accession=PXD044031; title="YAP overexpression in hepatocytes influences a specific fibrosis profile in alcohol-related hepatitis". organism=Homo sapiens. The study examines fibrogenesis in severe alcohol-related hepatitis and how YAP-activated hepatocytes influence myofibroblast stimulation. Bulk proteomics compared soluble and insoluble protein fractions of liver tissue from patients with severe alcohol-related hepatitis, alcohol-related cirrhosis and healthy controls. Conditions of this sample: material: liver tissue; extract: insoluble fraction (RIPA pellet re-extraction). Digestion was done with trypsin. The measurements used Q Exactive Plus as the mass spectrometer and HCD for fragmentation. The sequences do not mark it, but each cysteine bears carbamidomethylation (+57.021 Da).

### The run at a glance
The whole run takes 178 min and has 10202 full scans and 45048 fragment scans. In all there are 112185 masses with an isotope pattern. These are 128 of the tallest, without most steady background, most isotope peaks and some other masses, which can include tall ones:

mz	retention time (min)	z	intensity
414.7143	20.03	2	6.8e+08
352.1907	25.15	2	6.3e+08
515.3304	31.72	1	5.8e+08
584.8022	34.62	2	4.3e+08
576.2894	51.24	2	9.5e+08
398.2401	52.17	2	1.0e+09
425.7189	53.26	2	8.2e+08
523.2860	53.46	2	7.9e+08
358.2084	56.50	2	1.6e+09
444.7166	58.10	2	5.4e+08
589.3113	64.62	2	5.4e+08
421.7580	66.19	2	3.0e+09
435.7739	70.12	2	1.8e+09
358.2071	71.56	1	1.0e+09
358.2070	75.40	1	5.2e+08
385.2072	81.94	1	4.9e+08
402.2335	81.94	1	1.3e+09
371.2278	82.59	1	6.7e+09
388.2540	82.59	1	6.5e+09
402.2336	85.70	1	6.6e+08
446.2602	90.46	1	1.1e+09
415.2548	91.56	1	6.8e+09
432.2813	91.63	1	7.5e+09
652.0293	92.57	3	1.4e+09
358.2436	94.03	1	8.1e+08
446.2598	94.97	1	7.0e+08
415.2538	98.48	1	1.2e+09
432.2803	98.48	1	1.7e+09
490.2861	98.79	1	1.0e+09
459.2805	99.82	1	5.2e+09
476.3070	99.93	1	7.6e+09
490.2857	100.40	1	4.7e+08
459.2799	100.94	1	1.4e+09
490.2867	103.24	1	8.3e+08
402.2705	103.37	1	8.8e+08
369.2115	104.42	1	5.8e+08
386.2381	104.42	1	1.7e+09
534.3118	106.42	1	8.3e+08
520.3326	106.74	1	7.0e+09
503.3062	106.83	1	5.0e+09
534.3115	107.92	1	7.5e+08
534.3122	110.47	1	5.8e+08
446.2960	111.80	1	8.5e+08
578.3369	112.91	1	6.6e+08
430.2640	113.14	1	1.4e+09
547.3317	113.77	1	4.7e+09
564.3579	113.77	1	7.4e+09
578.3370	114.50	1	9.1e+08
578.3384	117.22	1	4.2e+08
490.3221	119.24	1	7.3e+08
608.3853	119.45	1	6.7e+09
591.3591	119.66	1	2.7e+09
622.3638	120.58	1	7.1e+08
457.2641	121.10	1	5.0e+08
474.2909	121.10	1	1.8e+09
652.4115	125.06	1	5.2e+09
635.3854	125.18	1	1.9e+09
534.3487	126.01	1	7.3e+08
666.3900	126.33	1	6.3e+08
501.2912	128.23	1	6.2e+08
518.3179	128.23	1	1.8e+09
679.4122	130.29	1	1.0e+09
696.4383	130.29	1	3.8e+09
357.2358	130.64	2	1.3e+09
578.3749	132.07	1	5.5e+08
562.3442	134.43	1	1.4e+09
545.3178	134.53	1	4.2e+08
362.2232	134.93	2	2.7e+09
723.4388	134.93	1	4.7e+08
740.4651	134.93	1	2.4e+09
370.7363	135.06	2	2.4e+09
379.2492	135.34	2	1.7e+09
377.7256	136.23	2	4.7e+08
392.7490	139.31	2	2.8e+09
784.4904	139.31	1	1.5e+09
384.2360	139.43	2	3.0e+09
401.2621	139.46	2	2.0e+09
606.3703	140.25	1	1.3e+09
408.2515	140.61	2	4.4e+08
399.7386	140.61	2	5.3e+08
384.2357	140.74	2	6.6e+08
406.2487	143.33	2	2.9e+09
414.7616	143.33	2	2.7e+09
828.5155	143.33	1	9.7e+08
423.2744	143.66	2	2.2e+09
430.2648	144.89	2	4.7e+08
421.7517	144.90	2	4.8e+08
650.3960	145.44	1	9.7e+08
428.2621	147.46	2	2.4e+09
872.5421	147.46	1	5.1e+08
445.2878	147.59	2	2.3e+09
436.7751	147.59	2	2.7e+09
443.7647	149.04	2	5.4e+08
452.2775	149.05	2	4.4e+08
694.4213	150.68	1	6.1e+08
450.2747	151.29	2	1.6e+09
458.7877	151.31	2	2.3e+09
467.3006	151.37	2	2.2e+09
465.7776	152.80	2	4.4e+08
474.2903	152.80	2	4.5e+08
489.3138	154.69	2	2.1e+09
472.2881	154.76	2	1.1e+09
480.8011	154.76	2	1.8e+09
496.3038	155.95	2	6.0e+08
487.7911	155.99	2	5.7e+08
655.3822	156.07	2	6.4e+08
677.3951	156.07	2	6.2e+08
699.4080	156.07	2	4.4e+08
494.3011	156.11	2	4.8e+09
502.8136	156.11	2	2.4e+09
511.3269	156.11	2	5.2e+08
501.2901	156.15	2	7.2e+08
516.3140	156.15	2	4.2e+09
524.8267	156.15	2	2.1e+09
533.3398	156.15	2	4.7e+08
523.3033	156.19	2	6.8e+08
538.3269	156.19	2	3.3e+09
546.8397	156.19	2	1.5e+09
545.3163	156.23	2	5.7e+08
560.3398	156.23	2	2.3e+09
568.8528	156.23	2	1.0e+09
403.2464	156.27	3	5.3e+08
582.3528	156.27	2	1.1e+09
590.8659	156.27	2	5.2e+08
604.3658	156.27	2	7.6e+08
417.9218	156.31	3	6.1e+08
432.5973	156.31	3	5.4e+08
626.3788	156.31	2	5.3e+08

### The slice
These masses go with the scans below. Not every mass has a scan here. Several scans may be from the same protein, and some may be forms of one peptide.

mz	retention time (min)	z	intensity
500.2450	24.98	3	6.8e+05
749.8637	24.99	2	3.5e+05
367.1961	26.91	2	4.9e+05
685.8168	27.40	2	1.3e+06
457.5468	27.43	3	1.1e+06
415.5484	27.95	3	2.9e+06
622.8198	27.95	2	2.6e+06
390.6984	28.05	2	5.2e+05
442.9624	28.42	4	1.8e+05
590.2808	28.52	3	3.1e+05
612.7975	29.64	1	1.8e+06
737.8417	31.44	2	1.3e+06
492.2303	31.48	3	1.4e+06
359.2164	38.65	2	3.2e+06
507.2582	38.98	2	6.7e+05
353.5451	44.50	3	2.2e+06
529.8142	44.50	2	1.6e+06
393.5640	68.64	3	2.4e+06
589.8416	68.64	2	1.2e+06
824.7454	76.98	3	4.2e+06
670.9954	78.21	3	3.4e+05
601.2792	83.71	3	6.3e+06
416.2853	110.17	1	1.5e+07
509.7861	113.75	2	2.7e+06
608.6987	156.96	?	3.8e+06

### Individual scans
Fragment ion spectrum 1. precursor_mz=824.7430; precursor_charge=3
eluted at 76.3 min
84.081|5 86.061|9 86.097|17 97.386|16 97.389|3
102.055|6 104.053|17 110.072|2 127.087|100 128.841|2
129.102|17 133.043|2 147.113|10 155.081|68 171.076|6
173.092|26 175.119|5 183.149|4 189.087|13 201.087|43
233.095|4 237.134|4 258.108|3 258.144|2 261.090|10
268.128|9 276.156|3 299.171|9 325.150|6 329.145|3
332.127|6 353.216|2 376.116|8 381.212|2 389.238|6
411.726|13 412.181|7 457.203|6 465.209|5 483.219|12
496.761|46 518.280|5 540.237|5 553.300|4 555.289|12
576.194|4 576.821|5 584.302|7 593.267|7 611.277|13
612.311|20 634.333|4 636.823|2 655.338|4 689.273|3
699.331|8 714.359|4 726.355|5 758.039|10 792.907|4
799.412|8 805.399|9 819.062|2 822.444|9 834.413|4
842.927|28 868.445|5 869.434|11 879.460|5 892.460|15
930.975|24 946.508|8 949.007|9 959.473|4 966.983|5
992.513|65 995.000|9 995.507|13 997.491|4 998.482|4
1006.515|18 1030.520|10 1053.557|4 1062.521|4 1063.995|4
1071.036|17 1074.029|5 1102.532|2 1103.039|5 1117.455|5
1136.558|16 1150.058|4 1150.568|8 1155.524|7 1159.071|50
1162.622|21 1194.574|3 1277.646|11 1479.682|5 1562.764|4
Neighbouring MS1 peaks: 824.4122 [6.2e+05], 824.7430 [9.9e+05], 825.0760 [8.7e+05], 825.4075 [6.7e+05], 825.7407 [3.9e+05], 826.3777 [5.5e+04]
Peptide call: AEMEDLVSSKDDVGKNVHELEK [fairly confident]
Peak assignments: b2 at 201.09 | y15++ at 842.93 | a2 at 173.09 | y18++ at 1006.52 | y19++ at 1071.04 | y1-H2O at 129.10 | imm. L/I at 86.10 | imm. M at 104.05 | y20++ at 1136.56 | y16++ at 892.46 | y20+++ at 758.04 | y1 at 147.11 | y17++ at 949.01 | internal MED at 376.12 | y14++ at 799.41 | b3 at 332.13 | y3 at 389.24 | imm. E at 102.06 | imm. K-NH3 at 84.08 | y10++ at 576.82 | y4 at 518.28 | y7 at 868.45 | y15-NH3++ at 834.41 | y19-NH3++ at 1062.52 | y9 at 1053.56 | y5 at 655.34 | y19+++ at 714.36 | b5 at 576.19 | y11++ at 634.33 | b6 at 689.27 | y2 at 276.16 | imm. H at 110.07 | y2-H2O at 258.14 | p-NH3+++ at 819.06

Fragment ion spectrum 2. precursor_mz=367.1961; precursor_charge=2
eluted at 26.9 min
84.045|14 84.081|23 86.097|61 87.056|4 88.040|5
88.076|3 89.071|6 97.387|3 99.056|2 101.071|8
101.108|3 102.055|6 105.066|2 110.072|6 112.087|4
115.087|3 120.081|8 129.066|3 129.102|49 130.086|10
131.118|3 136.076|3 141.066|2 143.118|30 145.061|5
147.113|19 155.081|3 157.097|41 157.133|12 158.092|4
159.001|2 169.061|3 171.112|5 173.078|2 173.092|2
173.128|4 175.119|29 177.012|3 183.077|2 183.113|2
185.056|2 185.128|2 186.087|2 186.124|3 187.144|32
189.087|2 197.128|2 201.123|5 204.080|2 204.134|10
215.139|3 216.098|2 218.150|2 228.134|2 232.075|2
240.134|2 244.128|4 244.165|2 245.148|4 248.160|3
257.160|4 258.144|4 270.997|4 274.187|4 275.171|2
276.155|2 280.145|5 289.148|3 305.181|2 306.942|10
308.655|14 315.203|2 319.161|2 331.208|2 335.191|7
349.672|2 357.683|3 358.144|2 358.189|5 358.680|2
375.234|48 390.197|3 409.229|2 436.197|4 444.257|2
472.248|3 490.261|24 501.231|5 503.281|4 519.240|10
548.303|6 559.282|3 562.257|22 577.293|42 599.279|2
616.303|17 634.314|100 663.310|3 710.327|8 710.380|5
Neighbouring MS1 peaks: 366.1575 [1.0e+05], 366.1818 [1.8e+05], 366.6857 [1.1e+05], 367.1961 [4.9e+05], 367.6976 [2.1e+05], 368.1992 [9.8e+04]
Peptide call: VGSDTVR [confident]
Peak assignments: y6 at 634.31 | a2 at 129.10 | y3 at 375.23 | y5 at 577.29 | b2 at 157.10 | y1 at 175.12 | y4 at 490.26 | y6-H2O at 616.30 | y6-H2O++ at 308.66 | internal GS at 145.06 | y5-H2O++ at 280.15 | internal TV at 201.12 | p-H2O++ at 358.19 | imm. D at 88.04 | y2 at 274.19 | y2-NH3 at 257.16 | b3 at 244.13 | internal TV-CO at 173.13 | y1-NH3 at 158.09 | imm. R-NH3 at 112.09 | y4-H2O at 472.25 | y5++ at 289.15 | internal TV-H2O at 183.11 | p-NH3++ at 358.68

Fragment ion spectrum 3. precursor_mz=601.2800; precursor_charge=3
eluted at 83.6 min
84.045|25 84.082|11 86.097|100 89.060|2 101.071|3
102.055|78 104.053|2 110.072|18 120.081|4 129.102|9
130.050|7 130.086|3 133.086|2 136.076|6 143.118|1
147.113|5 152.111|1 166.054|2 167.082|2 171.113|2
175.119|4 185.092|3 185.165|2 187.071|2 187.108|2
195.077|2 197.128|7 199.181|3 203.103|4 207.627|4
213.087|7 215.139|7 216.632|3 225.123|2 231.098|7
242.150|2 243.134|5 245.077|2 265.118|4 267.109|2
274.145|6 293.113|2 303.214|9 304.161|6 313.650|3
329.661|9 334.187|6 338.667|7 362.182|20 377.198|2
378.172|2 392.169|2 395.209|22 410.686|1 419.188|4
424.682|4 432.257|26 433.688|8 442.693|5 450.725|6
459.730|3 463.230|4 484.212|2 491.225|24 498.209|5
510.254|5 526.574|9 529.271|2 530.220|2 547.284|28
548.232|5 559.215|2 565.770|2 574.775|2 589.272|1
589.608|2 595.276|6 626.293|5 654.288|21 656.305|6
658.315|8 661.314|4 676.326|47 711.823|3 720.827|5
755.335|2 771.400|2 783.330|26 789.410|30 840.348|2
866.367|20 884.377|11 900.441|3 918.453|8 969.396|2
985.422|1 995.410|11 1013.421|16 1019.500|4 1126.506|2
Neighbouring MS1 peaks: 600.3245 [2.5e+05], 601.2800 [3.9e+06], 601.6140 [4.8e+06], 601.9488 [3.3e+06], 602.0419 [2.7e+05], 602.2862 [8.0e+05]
Peptide call: (-17.03)-QLHEYETELEDERK [confident]
Peak assignments: imm. L/I at 86.10 | imm. E at 102.06 | y5 at 676.33 | y6 at 789.41 | y4 at 547.28 | y3 at 432.26 | b6 at 783.33 | a1 at 84.05 | b4 at 491.23 | y6++ at 395.21 | b5 at 654.29 | b3 at 362.18 | b7-H2O at 866.37 | imm. H at 110.07 | b8 at 1013.42 | b8-H2O at 995.41 | b7 at 884.38 | imm. K-NH3 at 84.08 | y1-H2O at 129.10 | y5-H2O++ at 329.66 | y2 at 303.21 | y12+++ at 526.57 | y5-H2O at 658.32 | y7 at 918.45 | b7-H2O++ at 433.69 | internal EL-CO at 215.14 | a2 at 197.13 | internal ET-H2O at 213.09 | internal ET at 231.10 | y5++ at 338.67 | p-H2O+++ at 595.28 | y7-H2O++ at 450.73 | a3 at 334.19 | y10++ at 656.31 | y4++ at 274.15 | imm. Y at 136.08 | b7++ at 442.69 | internal EL at 243.13 | b8-H2O++ at 498.21 | y1 at 147.11 | a5 at 626.29 | y11++ at 720.83 | y8++ at 510.25 | internal EY-CO at 265.12 | a4 at 463.23 | y8 at 1019.50 | internal ET-CO at 203.10 | y3-H2O++ at 207.63 | y7++ at 459.73 | y7-H2O at 900.44 | y3++ at 216.63 | y1-NH3 at 130.09 | imm. Q at 101.07 | y11-H2O++ at 711.82 | b2 at 225.12 | b6++ at 392.17 | internal EY at 293.11 | a6 at 755.34 | internal HE at 267.11 | internal ED at 245.08 | y4-H2O at 529.27 | y9++ at 574.78 | internal EDER at 530.22 | internal HEYE at 559.22 | y9-H2O++ at 565.77 | y6-H2O at 771.40 | b9 at 1126.51 | a8 at 985.42 | y2++ at 152.11

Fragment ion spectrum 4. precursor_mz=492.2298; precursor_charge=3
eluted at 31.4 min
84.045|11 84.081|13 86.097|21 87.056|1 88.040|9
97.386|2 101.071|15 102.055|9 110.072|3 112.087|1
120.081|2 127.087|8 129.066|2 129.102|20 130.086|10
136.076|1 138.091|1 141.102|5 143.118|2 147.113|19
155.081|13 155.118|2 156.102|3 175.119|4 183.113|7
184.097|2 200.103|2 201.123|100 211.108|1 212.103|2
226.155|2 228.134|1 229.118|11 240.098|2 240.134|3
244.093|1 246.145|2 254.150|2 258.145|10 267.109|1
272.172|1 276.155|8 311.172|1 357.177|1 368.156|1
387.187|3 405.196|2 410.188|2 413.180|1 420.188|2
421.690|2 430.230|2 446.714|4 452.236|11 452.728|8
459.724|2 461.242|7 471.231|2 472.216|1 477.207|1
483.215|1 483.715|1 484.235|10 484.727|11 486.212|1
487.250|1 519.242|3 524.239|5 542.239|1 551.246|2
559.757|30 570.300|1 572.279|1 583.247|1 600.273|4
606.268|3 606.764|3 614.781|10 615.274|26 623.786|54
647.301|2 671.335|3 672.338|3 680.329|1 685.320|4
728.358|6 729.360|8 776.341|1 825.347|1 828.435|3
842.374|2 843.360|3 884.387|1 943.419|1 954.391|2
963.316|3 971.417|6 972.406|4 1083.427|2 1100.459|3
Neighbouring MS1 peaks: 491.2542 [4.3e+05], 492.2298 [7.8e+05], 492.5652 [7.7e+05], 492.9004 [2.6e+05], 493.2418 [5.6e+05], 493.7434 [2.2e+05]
Peptide call: DLQARDEQNEEK [confident]
Peak assignments: a2 at 201.12 | y10++ at 623.79 | y9++ at 559.76 | y10-NH3++ at 615.27 | imm. L/I at 86.10 | y1-H2O at 129.10 | y1 at 147.11 | imm. Q at 101.07 | imm. K-NH3 at 84.08 | imm. E-H2O at 84.05 | b2 at 229.12 | y2-H2O at 258.15 | y10-H2O++ at 614.78 | y1-NH3 at 130.09 | imm. E at 102.06 | a1 at 88.04 | y2 at 276.16 | y8++ at 524.24 | b10++ at 600.27 | y4 at 519.24 | y3-H2O at 387.19 | y9-NH3++ at 551.25 | internal QA at 200.10 | y5 at 647.30 | internal QARD at 471.23 | y3 at 405.20 | internal NE at 244.09 | imm. R-NH3 at 112.09 | b2-H2O at 211.11 | y11++ at 680.33 | b3 at 357.18 | internal ARDE at 472.22 | y6 at 776.34 | imm. N at 87.06

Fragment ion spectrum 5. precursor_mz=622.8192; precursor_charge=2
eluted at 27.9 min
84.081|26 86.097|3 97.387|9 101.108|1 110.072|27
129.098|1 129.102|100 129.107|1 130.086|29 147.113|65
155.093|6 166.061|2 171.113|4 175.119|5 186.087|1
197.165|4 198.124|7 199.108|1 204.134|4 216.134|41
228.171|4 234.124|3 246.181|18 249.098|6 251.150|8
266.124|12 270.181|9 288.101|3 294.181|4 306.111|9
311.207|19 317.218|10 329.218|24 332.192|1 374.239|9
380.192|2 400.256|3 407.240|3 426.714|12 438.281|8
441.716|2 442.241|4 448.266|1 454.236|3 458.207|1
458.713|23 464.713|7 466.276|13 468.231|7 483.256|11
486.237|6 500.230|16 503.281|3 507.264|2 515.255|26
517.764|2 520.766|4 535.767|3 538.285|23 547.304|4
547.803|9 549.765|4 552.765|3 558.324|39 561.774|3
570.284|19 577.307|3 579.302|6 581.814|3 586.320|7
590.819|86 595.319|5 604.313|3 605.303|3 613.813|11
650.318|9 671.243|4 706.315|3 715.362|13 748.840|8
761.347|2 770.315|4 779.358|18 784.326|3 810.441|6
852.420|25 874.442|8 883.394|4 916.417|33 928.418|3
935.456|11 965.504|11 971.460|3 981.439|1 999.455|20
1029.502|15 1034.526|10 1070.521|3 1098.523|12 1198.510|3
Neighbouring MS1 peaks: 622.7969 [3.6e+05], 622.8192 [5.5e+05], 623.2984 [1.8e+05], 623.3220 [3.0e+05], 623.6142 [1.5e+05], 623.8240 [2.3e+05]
Peptide call: SKLHEM(+15.99)EGAVK [confident]
Peak assignments: y1-H2O at 129.10 | p-CH4SO++ at 590.82 | y1 at 147.11 | b2 at 216.13 | y8 at 916.42 | y1-NH3 at 130.09 | imm. H at 110.07 | y9++ at 515.26 | imm. K-NH3 at 84.08 | y8-CH4SO at 852.42 | b3 at 329.22 | y8++ at 458.71 | b9 at 999.46 | b3-H2O at 311.21 | y7 at 779.36 | y2 at 246.18 | b9++ at 500.23 | y9 at 1029.50 | b4 at 466.28 | y7-CH4SO at 715.36 | y8-CH4SO++ at 426.71 | b10 at 1098.52 | y9-CH4SO++ at 483.26 | p-H2O++ at 613.81 | y9-CH4SO at 965.50 | b9-CH4SO at 935.46 | b10-CH4SO at 1034.53 | y3 at 317.22 | y6 at 650.32 | y4 at 374.24 | a4 at 438.28 | internal LH at 251.15 | b8++ at 464.71 | b2-H2O at 198.12 | y6-CH4SO at 586.32 | y10++ at 579.30 | b5 at 595.32 | internal AV at 171.11 | y10-CH4SO++ at 547.30 | b10++ at 549.77 | y2-H2O at 228.17 | a10 at 1070.52 | b5-H2O at 577.31 | b8 at 928.42 | a9 at 971.46 | imm. L/I at 86.10 | y5 at 503.28 | y7-H2O at 761.35 | internal LHE at 380.19 | imm. K at 101.11 | b2-NH3 at 199.11 | b4-H2O at 448.27 | b9-H2O at 981.44

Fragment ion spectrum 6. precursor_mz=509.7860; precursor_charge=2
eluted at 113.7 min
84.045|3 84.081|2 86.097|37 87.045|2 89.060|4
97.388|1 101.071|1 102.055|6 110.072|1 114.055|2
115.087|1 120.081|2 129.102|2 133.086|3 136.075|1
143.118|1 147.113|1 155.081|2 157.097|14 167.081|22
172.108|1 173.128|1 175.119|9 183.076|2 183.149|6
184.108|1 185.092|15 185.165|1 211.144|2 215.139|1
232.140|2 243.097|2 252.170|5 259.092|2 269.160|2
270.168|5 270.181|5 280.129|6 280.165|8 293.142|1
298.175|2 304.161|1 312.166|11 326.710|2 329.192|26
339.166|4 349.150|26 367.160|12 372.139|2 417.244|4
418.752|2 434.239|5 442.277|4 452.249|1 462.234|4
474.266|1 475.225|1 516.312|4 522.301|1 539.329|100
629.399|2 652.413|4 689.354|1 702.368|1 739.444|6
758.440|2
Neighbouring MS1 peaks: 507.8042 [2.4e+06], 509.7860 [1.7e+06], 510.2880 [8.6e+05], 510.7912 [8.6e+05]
Peptide call: (-17.03)-QAPSLPLPGR [confident]
Peak assignments: y5 at 539.33 | imm. L/I at 86.10 | y3 at 329.19 | b4-H2O at 349.15 | internal PS-H2O at 167.08 | internal PS at 185.09 | internal PS-CO at 157.10 | b4 at 367.16 | y3-NH3 at 312.17 | y1 at 175.12 | internal PSL-H2O at 280.17 | y7 at 739.44 | b3 at 280.13 | internal LP-CO at 183.15 | y5++ at 270.17 | b5-H2O at 462.23 | a4 at 339.17 | y4 at 442.28 | y6 at 652.41 | a1 at 84.05 | a2 at 155.08 | internal PSL at 298.18 | internal LP at 211.14 | y8++ at 418.75 | b2 at 183.08 | y6++ at 326.71 | y2 at 232.14 | imm. Q at 101.07 | y5-NH3 at 522.30

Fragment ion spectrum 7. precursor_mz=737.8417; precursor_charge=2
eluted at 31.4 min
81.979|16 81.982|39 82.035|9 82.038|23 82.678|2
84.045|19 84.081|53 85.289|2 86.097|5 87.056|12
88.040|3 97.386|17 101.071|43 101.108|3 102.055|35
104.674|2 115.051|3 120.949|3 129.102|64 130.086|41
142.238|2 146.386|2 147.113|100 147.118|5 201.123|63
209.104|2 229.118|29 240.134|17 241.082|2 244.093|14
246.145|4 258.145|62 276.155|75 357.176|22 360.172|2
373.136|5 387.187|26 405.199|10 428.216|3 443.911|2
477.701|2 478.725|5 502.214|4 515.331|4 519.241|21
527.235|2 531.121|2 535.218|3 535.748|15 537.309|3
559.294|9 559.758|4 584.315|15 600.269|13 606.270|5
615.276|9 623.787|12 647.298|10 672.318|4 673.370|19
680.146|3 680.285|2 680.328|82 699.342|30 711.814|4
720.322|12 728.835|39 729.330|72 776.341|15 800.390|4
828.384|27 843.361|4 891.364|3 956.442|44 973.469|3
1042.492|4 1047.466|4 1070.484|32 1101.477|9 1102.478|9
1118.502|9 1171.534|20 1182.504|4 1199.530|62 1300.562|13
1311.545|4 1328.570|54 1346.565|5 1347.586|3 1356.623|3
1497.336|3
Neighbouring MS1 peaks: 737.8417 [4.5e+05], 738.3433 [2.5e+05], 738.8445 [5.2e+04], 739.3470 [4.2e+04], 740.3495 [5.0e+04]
The same neutral mass as scan 4, at another charge and at about the same time. Recurring here: scan 4's y2, y3, y4, y5, y6, y9++, y10++ and y11++.
Peptide call: DLQARDEQNEEK [confident]
Peak assignments: y1 at 147.11 | y11++ at 680.33 | y2 at 276.16 | p-NH3++ at 729.33 | y1-H2O at 129.10 | a2 at 201.12 | b10 at 1199.53 | y2-H2O at 258.15 | b11 at 1328.57 | imm. K-NH3 at 84.08 | b8 at 956.44 | imm. Q at 101.07 | y1-NH3 at 130.09 | p-H2O++ at 728.84 | imm. E at 102.06 | b9 at 1070.48 | b6 at 699.34 | b2 at 229.12 | b7 at 828.38 | y3-H2O at 387.19 | b3 at 357.18 | y4 at 519.24 | a10 at 1171.53 | imm. E-H2O at 84.05 | b9++ at 535.75 | y6 at 776.34 | b5 at 584.32 | internal NE at 244.09 | b10++ at 600.27 | y10++ at 623.79 | imm. N at 87.06 | y5 at 647.30 | y3 at 405.20 | y9 at 1118.50 | y10-NH3++ at 615.28 | y9-NH3 iso1 at 1102.48 | y9-NH3 at 1101.48 | imm. L/I at 86.10 | b8++ at 478.73 | internal DEQ at 373.14 | y8 at 1047.47 | a7 at 800.39 | b10-NH3 at 1182.50 | a9 at 1042.49 | b11-NH3 at 1311.55 | y4-NH3 at 502.21 | y9++ at 559.76 | y7 at 891.36 | a1 at 88.04 | b4 at 428.22 | imm. K at 101.11 | b9-NH3++ at 527.24

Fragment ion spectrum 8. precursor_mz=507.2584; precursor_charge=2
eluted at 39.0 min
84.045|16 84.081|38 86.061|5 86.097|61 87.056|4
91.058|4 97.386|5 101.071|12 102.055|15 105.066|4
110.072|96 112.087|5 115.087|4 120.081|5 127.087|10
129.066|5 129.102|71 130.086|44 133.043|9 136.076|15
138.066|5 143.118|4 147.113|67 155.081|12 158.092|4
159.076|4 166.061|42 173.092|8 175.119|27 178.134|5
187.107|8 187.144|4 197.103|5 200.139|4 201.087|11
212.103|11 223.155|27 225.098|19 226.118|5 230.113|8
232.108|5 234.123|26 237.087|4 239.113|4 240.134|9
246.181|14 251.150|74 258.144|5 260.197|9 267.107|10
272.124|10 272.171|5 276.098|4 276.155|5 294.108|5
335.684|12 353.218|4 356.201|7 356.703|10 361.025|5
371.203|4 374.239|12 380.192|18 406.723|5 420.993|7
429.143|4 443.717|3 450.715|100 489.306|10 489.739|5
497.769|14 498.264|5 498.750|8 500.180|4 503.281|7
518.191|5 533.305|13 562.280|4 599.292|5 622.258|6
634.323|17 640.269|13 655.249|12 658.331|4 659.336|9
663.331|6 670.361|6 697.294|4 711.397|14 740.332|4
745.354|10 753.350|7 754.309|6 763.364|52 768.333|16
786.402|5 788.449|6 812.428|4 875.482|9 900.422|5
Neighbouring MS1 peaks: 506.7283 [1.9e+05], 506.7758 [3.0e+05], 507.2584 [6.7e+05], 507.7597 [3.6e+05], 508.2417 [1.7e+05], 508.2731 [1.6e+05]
Compared with scan 5, the neutral mass is about 231.12 Da lighter. Shared peaks include scan 5's y1, y2, y4 and y5. Shifted by that mass: scan 5's b8 to 697.29 (b6 here), b9 to 768.33 (b7 here).
Peptide call: LHEMEGAVK [confident]
Peak assignments: y8++ at 450.72 | imm. H at 110.07 | b2 at 251.15 | y1-H2O at 129.10 | y1 at 147.11 | imm. L/I at 86.10 | y7 at 763.36 | y1-NH3 at 130.09 | imm. K-NH3 at 84.08 | a2 at 223.16 | b3 at 380.19 | y6 at 634.32 | b7 at 768.33 | imm. E-H2O at 84.05 | imm. E at 102.06 | y2 at 246.18 | b5 at 640.27 | y4 at 374.24 | internal GA-CO at 101.07 | y7-H2O at 745.35 | internal HE at 267.11 | y5 at 503.28 | b5-H2O at 622.26 | y8 at 900.42 | internal GA at 129.07 | b6 at 697.29 | internal HE-CO at 239.11

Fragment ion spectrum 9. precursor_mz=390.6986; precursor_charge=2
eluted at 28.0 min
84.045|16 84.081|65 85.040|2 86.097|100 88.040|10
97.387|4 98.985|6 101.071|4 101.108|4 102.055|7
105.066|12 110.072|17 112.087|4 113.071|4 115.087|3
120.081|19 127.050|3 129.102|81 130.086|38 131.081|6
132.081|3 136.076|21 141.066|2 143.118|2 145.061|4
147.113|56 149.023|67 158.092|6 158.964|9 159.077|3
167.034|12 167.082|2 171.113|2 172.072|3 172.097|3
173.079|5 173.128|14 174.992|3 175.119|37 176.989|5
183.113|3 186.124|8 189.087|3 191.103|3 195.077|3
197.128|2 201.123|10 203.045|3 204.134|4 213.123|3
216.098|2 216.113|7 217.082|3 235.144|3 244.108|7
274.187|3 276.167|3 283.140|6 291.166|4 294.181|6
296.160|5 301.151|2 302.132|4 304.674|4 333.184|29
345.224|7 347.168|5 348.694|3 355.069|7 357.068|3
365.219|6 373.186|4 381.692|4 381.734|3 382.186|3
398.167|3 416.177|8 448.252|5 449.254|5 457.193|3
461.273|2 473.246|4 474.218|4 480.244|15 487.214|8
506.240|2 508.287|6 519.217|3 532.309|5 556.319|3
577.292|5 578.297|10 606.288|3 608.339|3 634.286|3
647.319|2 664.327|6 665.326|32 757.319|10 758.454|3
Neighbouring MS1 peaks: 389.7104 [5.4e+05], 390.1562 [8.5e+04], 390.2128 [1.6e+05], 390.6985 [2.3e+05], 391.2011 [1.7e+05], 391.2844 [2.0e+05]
Peptide call: DGKDAFK [confident]
Peak assignments: y1-H2O at 129.10 | imm. K-NH3 at 84.08 | y1 at 147.11 | y1-NH3 at 130.09 | y6++ at 333.18 | imm. F at 120.08 | y4 at 480.24 | a1 at 88.04 | b5 at 487.21 | b4 at 416.18 | b5++ at 244.11 | y3 at 365.22 | y2 at 294.18 | b3-H2O at 283.14 | y5-NH3++ at 296.16 | a2 at 145.06 | p-H2O++ at 381.69 | imm. K at 101.11 | y5++ at 304.67 | b4-H2O at 398.17 | b6 at 634.29 | y5 at 608.34 | p-NH3++ at 382.19 | a6 at 606.29 | b3 at 301.15

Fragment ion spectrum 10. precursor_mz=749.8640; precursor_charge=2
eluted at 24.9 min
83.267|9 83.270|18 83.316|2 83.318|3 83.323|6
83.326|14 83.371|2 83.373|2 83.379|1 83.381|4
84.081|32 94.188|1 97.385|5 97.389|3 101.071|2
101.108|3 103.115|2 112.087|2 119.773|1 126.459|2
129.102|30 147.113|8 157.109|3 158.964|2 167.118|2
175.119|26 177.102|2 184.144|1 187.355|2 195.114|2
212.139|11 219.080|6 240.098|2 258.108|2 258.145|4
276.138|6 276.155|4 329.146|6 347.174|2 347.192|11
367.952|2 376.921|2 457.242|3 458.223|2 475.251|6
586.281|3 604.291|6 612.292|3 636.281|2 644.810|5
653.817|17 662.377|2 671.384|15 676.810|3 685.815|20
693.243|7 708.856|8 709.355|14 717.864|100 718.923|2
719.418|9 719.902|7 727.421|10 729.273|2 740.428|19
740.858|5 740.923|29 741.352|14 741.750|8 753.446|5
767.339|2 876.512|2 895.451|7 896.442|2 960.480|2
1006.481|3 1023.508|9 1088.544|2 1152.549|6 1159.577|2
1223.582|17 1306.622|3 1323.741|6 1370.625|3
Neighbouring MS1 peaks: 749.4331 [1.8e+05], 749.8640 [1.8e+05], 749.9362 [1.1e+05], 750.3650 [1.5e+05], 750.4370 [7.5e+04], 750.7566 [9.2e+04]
Peptide call: KM(+15.99)AEQYKEQAEK [confident]
Peak assignments: p-CH4SO++ at 717.86 | imm. K-NH3 at 84.08 | y1-H2O at 129.10 | y11++ at 685.82 | b10 at 1223.58 | y11-CH4SO++ at 653.82 | p-NH3++ at 741.35 | b2-CH4SO at 212.14 | y3 at 347.19 | y8 at 1023.51 | y1 at 147.11 | y4 at 475.25 | y5 at 604.29 | b2 at 276.14 | b9 at 1152.55 | internal AEQ at 329.15 | p-H2O++ at 740.86 | y2 at 276.16 | y2-H2O at 258.15 | y4-H2O at 457.24 | a1 at 101.11 | b10++ at 612.29 | b8-H2O at 1006.48 | y11-CH4SO at 1306.62 | y11 at 1370.63 | y5-H2O at 586.28 | b11++ at 676.81 | b6 at 767.34 | b3 at 347.17 | b9-CH4SO at 1088.54 | y4-NH3 at 458.22 | b10-CH4SO at 1159.58 | b8-CH4SO at 960.48 | imm. Q at 101.07

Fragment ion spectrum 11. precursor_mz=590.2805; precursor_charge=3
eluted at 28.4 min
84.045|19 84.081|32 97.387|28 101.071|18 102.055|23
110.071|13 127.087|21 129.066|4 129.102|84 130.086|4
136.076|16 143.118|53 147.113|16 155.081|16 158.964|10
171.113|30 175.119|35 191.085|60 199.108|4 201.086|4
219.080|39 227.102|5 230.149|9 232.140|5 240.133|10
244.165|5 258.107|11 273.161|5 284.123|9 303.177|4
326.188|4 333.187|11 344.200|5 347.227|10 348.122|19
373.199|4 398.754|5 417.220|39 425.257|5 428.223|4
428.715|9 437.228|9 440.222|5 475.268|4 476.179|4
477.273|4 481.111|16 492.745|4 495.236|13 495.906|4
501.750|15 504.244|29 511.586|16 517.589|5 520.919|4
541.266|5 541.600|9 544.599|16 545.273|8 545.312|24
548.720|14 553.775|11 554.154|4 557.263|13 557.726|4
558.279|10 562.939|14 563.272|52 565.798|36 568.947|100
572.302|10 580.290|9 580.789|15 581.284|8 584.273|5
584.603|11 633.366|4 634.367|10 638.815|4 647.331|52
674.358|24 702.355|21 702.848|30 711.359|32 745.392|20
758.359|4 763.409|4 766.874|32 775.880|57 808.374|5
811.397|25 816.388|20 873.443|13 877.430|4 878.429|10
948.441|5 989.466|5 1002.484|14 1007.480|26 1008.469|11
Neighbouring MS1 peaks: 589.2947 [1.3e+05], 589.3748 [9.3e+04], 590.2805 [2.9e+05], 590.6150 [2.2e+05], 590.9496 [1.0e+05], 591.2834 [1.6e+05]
Peptide call: M(+15.99)AEQYKEQAEKGNAR [confident]
Peak assignments: p-CH4SO+++ at 568.95 | a2 at 191.09 | y13++ at 775.88 | y11++ at 647.33 | y4 at 417.22 | b2 at 219.08 | y10++ at 565.80 | y1 at 175.12 | y12++ at 711.36 | imm. K-NH3 at 84.08 | y13-H2O++ at 766.87 | y12-NH3++ at 702.85 | y14++ at 811.40 | y6 at 674.36 | y5 at 545.31 | imm. E at 102.06 | y12-H2O++ at 702.36 | y7 at 745.39 | b3 at 348.12 | imm. E-H2O at 84.05 | imm. Q at 101.07 | b2-CH4SO at 155.08 | imm. Y at 136.08 | y9++ at 501.75 | y9 at 1002.48 | y8 at 873.44 | p-NH3+++ at 584.60 | internal EQ at 258.11 | b3-CH4SO at 284.12 | y14+++ iso1 at 541.60 | y8++ at 437.23 | y8-NH3++ at 428.72 | y5++ at 273.16 | y13+++ at 517.59 | y14+++ at 541.27 | p-H2O+++ at 584.27 | y7++ at 373.20 | internal AE at 201.09 | b4 at 476.18 | y9-H2O++ at 492.75 | y8-H2O++ at 428.22 | y11-NH3++ at 638.82

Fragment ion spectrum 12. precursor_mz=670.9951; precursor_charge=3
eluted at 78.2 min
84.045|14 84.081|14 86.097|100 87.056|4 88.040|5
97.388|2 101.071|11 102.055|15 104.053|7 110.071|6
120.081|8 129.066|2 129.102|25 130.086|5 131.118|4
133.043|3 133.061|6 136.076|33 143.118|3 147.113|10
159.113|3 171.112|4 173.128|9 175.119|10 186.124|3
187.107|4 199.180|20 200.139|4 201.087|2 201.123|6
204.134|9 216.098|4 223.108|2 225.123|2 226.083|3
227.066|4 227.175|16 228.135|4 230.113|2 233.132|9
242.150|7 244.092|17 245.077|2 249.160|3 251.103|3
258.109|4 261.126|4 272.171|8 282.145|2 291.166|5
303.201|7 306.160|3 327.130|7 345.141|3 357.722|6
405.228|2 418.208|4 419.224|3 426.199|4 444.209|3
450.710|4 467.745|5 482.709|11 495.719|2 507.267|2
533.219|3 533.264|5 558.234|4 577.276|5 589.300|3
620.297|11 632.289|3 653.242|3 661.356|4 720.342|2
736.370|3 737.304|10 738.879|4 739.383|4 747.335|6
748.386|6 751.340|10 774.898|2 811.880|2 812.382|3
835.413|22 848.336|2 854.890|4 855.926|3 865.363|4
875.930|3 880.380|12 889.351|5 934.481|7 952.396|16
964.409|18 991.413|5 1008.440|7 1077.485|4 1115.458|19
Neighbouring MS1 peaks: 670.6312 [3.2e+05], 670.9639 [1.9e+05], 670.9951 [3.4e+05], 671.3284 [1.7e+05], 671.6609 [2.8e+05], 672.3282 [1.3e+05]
Peptide call: M(+15.99)LKAEMEDLVSSKDDVGK [confident]
Peak assignments: imm. L/I at 86.10 | y1-H2O at 129.10 | y8 at 835.41 | b8 at 964.41 | imm. E at 102.06 | imm. K-NH3 at 84.08 | imm. E-H2O at 84.05 | b8++ at 482.71 | y1 at 147.11 | a2 at 233.13 | y2 at 204.13 | y9 at 934.48 | y3 at 303.20 | imm. M at 104.05 | y7 at 748.39 | imm. D at 88.04 | y1-NH3 at 130.09 | y9++ at 467.75 | y2-NH3 at 187.11 | y8++ at 418.21 | b9 at 1077.49 | b15++ at 854.89 | y6 at 661.36 | b2 at 261.13 | y2-H2O at 186.12 | y15++ iso1 at 812.38 | b5 at 589.30 | y16++ at 875.93 | y15++ at 811.88 | b6 at 720.34
Further peaks fit a co-eluting peptide: ILYSQCGDVMR (2+), giving y1 at 175.12 | b2 at 227.18 | y2 at 306.16 | y3 at 405.23 | y5 at 577.28 | y6 at 737.30 | y7 at 865.36 | y8 at 952.40 | y9 at 1115.46

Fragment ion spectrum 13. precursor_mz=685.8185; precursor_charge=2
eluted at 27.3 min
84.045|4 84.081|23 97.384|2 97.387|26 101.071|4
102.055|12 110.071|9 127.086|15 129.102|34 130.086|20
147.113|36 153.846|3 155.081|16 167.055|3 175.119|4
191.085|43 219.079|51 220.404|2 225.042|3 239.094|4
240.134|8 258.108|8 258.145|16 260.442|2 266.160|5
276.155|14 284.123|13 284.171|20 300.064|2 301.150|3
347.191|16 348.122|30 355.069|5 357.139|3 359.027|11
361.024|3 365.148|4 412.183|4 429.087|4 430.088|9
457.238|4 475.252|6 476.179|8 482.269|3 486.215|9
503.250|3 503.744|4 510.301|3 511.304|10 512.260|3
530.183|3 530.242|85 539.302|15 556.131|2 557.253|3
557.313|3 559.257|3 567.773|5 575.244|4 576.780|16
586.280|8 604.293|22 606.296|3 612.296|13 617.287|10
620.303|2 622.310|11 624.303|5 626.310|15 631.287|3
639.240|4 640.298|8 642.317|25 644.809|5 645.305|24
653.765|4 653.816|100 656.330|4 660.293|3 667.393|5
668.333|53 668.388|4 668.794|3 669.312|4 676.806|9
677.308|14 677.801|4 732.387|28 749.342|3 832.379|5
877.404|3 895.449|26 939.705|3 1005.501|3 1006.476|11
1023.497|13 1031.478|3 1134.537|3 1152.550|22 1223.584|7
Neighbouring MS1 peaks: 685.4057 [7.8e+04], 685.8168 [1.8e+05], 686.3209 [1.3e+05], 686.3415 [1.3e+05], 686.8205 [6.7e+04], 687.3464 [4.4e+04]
Against scan 10, the neutral mass is about 128.09 Da lighter. The peaks in common include scan 10's y1, y2, y3, y4 and y5. Shifted by that mass: scan 10's b3 to 219.08 (b2 here), b6 to 639.24 (b5 here).
Peptide call: M(+15.99)AEQYKEQAEK [confident]
Peak assignments: p-CH4SO++ at 653.82 | b2 at 219.08 | a2 at 191.09 | y1 at 147.11 | y1-H2O at 129.10 | b3 at 348.12 | y6 at 732.39 | y7 at 895.45 | imm. K-NH3 at 84.08 | y9 at 1152.55 | y5 at 604.29 | y1-NH3 at 130.09 | y3 at 347.19 | y2-H2O at 258.15 | b2-CH4SO at 155.08 | y9++ at 576.78 | p-NH3++ at 677.31 | y2 at 276.16 | b3-CH4SO at 284.12 | y10++ at 612.30 | imm. E at 102.06 | y8-NH3 at 1006.48 | p-H2O++ at 676.81 | b4 at 476.18 | y5-H2O at 586.28 | y10 at 1223.58 | y4 at 475.25 | y9-H2O++ at 567.77 | b7-CH4SO at 832.38 | imm. Q at 101.07 | y4-H2O at 457.24 | b4-CH4SO at 412.18 | y8-NH3++ at 503.74 | b5 at 639.24 | imm. E-H2O at 84.05 | b5-CH4SO at 575.24 | y9-H2O at 1134.54 | y8++ at 512.26 | y8-H2O at 1005.50 | y8-H2O++ at 503.25 | b9-CH4SO at 1031.48

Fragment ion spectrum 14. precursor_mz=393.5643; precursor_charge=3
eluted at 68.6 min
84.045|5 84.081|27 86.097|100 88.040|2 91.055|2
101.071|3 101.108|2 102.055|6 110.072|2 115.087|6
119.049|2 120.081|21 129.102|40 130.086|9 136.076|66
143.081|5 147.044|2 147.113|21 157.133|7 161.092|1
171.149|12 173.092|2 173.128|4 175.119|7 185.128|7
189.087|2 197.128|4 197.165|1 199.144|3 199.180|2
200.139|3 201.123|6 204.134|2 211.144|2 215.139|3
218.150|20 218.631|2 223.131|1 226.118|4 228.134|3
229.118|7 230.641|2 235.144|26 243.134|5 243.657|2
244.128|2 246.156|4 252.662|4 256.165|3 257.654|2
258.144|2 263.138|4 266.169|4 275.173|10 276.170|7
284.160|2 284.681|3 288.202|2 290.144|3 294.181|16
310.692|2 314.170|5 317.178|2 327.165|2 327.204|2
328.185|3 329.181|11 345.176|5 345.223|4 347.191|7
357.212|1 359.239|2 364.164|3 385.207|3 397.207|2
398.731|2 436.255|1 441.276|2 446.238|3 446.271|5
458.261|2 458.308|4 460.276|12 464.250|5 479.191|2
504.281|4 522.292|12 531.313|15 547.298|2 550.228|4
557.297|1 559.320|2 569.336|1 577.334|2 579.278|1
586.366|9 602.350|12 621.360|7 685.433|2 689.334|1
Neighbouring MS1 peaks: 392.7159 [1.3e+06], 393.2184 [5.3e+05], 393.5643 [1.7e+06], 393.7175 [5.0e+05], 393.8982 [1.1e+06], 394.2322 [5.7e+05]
Peptide call: FKSTIAALEAK [confident]
Peak assignments: imm. L/I at 86.10 | y1-H2O at 129.10 | imm. K-NH3 at 84.08 | imm. F at 120.08 | y1 at 147.11 | y2 at 218.15 | y5 at 531.31 | y4 at 460.28 | y6 at 602.35 | y3-H2O at 329.18 | y1-NH3 at 130.09 | y3 at 347.19 | b2 at 276.17 | imm. E at 102.06 | y2-NH3 at 201.12 | internal ALE at 314.17 | b4 at 464.25 | imm. E-H2O at 84.05 | internal IAA at 256.17 | y2-H2O at 200.14 | internal AALE at 385.21 | b4-H2O at 446.24 | b5 at 577.33 | b5-H2O at 559.32 | imm. K at 101.11 | y4++ at 230.64 | a4 at 436.26 | internal TIAA at 357.21

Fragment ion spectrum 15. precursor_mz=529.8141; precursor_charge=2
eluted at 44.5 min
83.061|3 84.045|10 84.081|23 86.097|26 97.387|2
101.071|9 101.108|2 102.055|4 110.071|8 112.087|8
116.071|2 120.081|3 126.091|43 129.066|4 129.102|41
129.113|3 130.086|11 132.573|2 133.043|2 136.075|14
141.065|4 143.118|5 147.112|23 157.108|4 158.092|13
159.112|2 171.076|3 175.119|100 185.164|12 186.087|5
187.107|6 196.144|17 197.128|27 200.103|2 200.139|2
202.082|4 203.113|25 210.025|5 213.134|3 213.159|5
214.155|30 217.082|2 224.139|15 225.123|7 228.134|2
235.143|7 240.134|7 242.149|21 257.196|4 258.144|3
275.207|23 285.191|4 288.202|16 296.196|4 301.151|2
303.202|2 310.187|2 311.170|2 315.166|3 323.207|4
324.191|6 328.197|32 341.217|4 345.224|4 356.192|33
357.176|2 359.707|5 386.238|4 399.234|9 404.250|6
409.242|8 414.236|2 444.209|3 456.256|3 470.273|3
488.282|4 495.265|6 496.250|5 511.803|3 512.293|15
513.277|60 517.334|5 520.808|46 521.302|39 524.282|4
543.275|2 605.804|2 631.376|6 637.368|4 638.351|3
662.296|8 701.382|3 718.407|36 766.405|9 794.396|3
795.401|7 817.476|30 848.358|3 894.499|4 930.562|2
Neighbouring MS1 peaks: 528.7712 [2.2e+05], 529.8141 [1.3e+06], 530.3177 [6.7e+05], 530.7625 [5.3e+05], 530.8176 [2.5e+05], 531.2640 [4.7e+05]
Peptide call: QLVSNLEKK [confident]
Peak assignments: p-H2O++ at 520.81 | y1-H2O at 129.10 | p-NH3++ at 521.30 | y6 at 718.41 | a2 at 214.16 | y7 at 817.48 | imm. L/I at 86.10 | y1 at 147.11 | imm. K-NH3 at 84.08 | y2 at 275.21 | b2 at 242.15 | b2-H2O at 224.14 | y1-NH3 at 130.09 | imm. E-H2O at 84.05 | a1 at 101.07 | b7-H2O at 766.41 | y7++ at 409.24 | b2-NH3 at 225.12 | y5 at 631.38 | b3-NH3 at 324.19 | y3 at 404.25 | y4 at 517.33 | y6++ at 359.71 | y3-H2O at 386.24 | b6-H2O at 637.37 | b5-H2O at 524.28 | b3-H2O at 323.21 | imm. E at 102.06 | b3 at 341.22 | b8-H2O at 894.50 | y2-H2O at 257.20 | internal SNLE at 444.21 | y6-NH3 at 701.38 | internal SNL at 315.17 | b6-NH3 at 638.35 | internal VSN at 301.15 | internal LVSN at 414.24 | y8 at 930.56 | imm. K at 101.11 | internal NLE at 357.18

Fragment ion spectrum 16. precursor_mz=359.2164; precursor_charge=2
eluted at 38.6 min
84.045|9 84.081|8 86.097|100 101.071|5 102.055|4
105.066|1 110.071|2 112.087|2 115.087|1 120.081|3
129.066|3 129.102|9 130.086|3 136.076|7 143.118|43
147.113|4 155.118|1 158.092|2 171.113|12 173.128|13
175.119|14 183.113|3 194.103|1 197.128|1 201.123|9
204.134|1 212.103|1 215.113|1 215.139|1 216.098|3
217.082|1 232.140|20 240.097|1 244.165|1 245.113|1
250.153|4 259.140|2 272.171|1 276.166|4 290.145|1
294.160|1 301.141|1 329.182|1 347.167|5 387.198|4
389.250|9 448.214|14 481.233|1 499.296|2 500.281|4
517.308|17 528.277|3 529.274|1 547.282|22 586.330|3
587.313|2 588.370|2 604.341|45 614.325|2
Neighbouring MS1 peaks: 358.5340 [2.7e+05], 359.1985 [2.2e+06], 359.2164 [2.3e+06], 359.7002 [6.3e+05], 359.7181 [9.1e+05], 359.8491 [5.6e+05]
Peptide call: LSGATIR [doubtful]
Peak assignments: imm. L/I at 86.10 | y6 at 604.34 | y5 at 517.31 | y1 at 175.12 | a2 at 173.13 | y3 at 389.25 | b2 at 201.12 | internal GA-CO at 101.07 | y5-NH3 at 500.28 | y5-H2O++ at 250.15 | internal SGA at 216.10 | y6-H2O at 586.33 | b2-H2O at 183.11 | internal GA at 129.07 | y1-NH3 at 158.09 | y6-NH3 at 587.31 | y5-H2O at 499.30 | imm. R-NH3 at 112.09 | internal TI-H2O at 197.13 | y6-NH3++ at 294.16 | internal TI at 215.14 | b4 at 329.18

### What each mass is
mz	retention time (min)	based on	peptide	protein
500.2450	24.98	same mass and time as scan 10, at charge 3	KM(+15.99)AEQYKEQAEK	MYH11
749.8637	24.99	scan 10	KM(+15.99)AEQYKEQAEK	MYH11
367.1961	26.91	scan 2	VGSDTVR	LOXL1
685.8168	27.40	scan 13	M(+15.99)AEQYKEQAEK	MYH11
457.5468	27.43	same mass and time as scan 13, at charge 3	M(+15.99)AEQYKEQAEK	MYH11
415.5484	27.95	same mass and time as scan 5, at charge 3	SKLHEM(+15.99)EGAVK	MYH11
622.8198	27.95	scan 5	SKLHEM(+15.99)EGAVK	MYH11
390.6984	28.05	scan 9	DGKDAFK	FBLIM1
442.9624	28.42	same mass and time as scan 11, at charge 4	M(+15.99)AEQYKEQAEKGNAR	MYH11
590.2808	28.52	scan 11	M(+15.99)AEQYKEQAEKGNAR	MYH11
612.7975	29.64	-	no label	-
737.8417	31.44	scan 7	DLQARDEQNEEK	MYH11
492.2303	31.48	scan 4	DLQARDEQNEEK	MYH11
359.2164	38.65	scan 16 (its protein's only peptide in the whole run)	LSGATIR (only a guess)	SPTLC2 (or a close relative), if the peptide is right (rests on one peptide)
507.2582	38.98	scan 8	LHEMEGAVK	MYH11
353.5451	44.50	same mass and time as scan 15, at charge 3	QLVSNLEKK	MYH11
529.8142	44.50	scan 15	QLVSNLEKK	MYH11
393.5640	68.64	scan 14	FKSTIAALEAK	MYH11
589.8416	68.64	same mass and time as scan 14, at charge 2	FKSTIAALEAK	MYH11
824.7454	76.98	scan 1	AEMEDLVSSKDDVGKNVHELEK	MYH11
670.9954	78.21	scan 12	M(+15.99)LKAEMEDLVSSKDDVGK	MYH11
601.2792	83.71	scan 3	(-17.03)-QLHEYETELEDERK	MYH11
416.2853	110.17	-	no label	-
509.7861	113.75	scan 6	(-17.03)-QAPSLPLPGR	LOXL1
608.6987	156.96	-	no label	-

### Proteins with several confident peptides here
- Scans 1, 3, 4, 5, 7, 8, 10, 11, 12, 13, 14 and 15: 11 peptides of Myosin-11 (MYH11, P35749). These scans cover residues 1441-1449, 1508-1532, 1579-1590, 1597-1610, 1799-1809, 1812-1822 and 1863-1878 of its 1972 residues.
- Scans 2 and 6: 2 peptides of Lysyl oxidase homolog 1 (LOXL1, Q08397). These scans cover residues 96-112 of its 574 residues.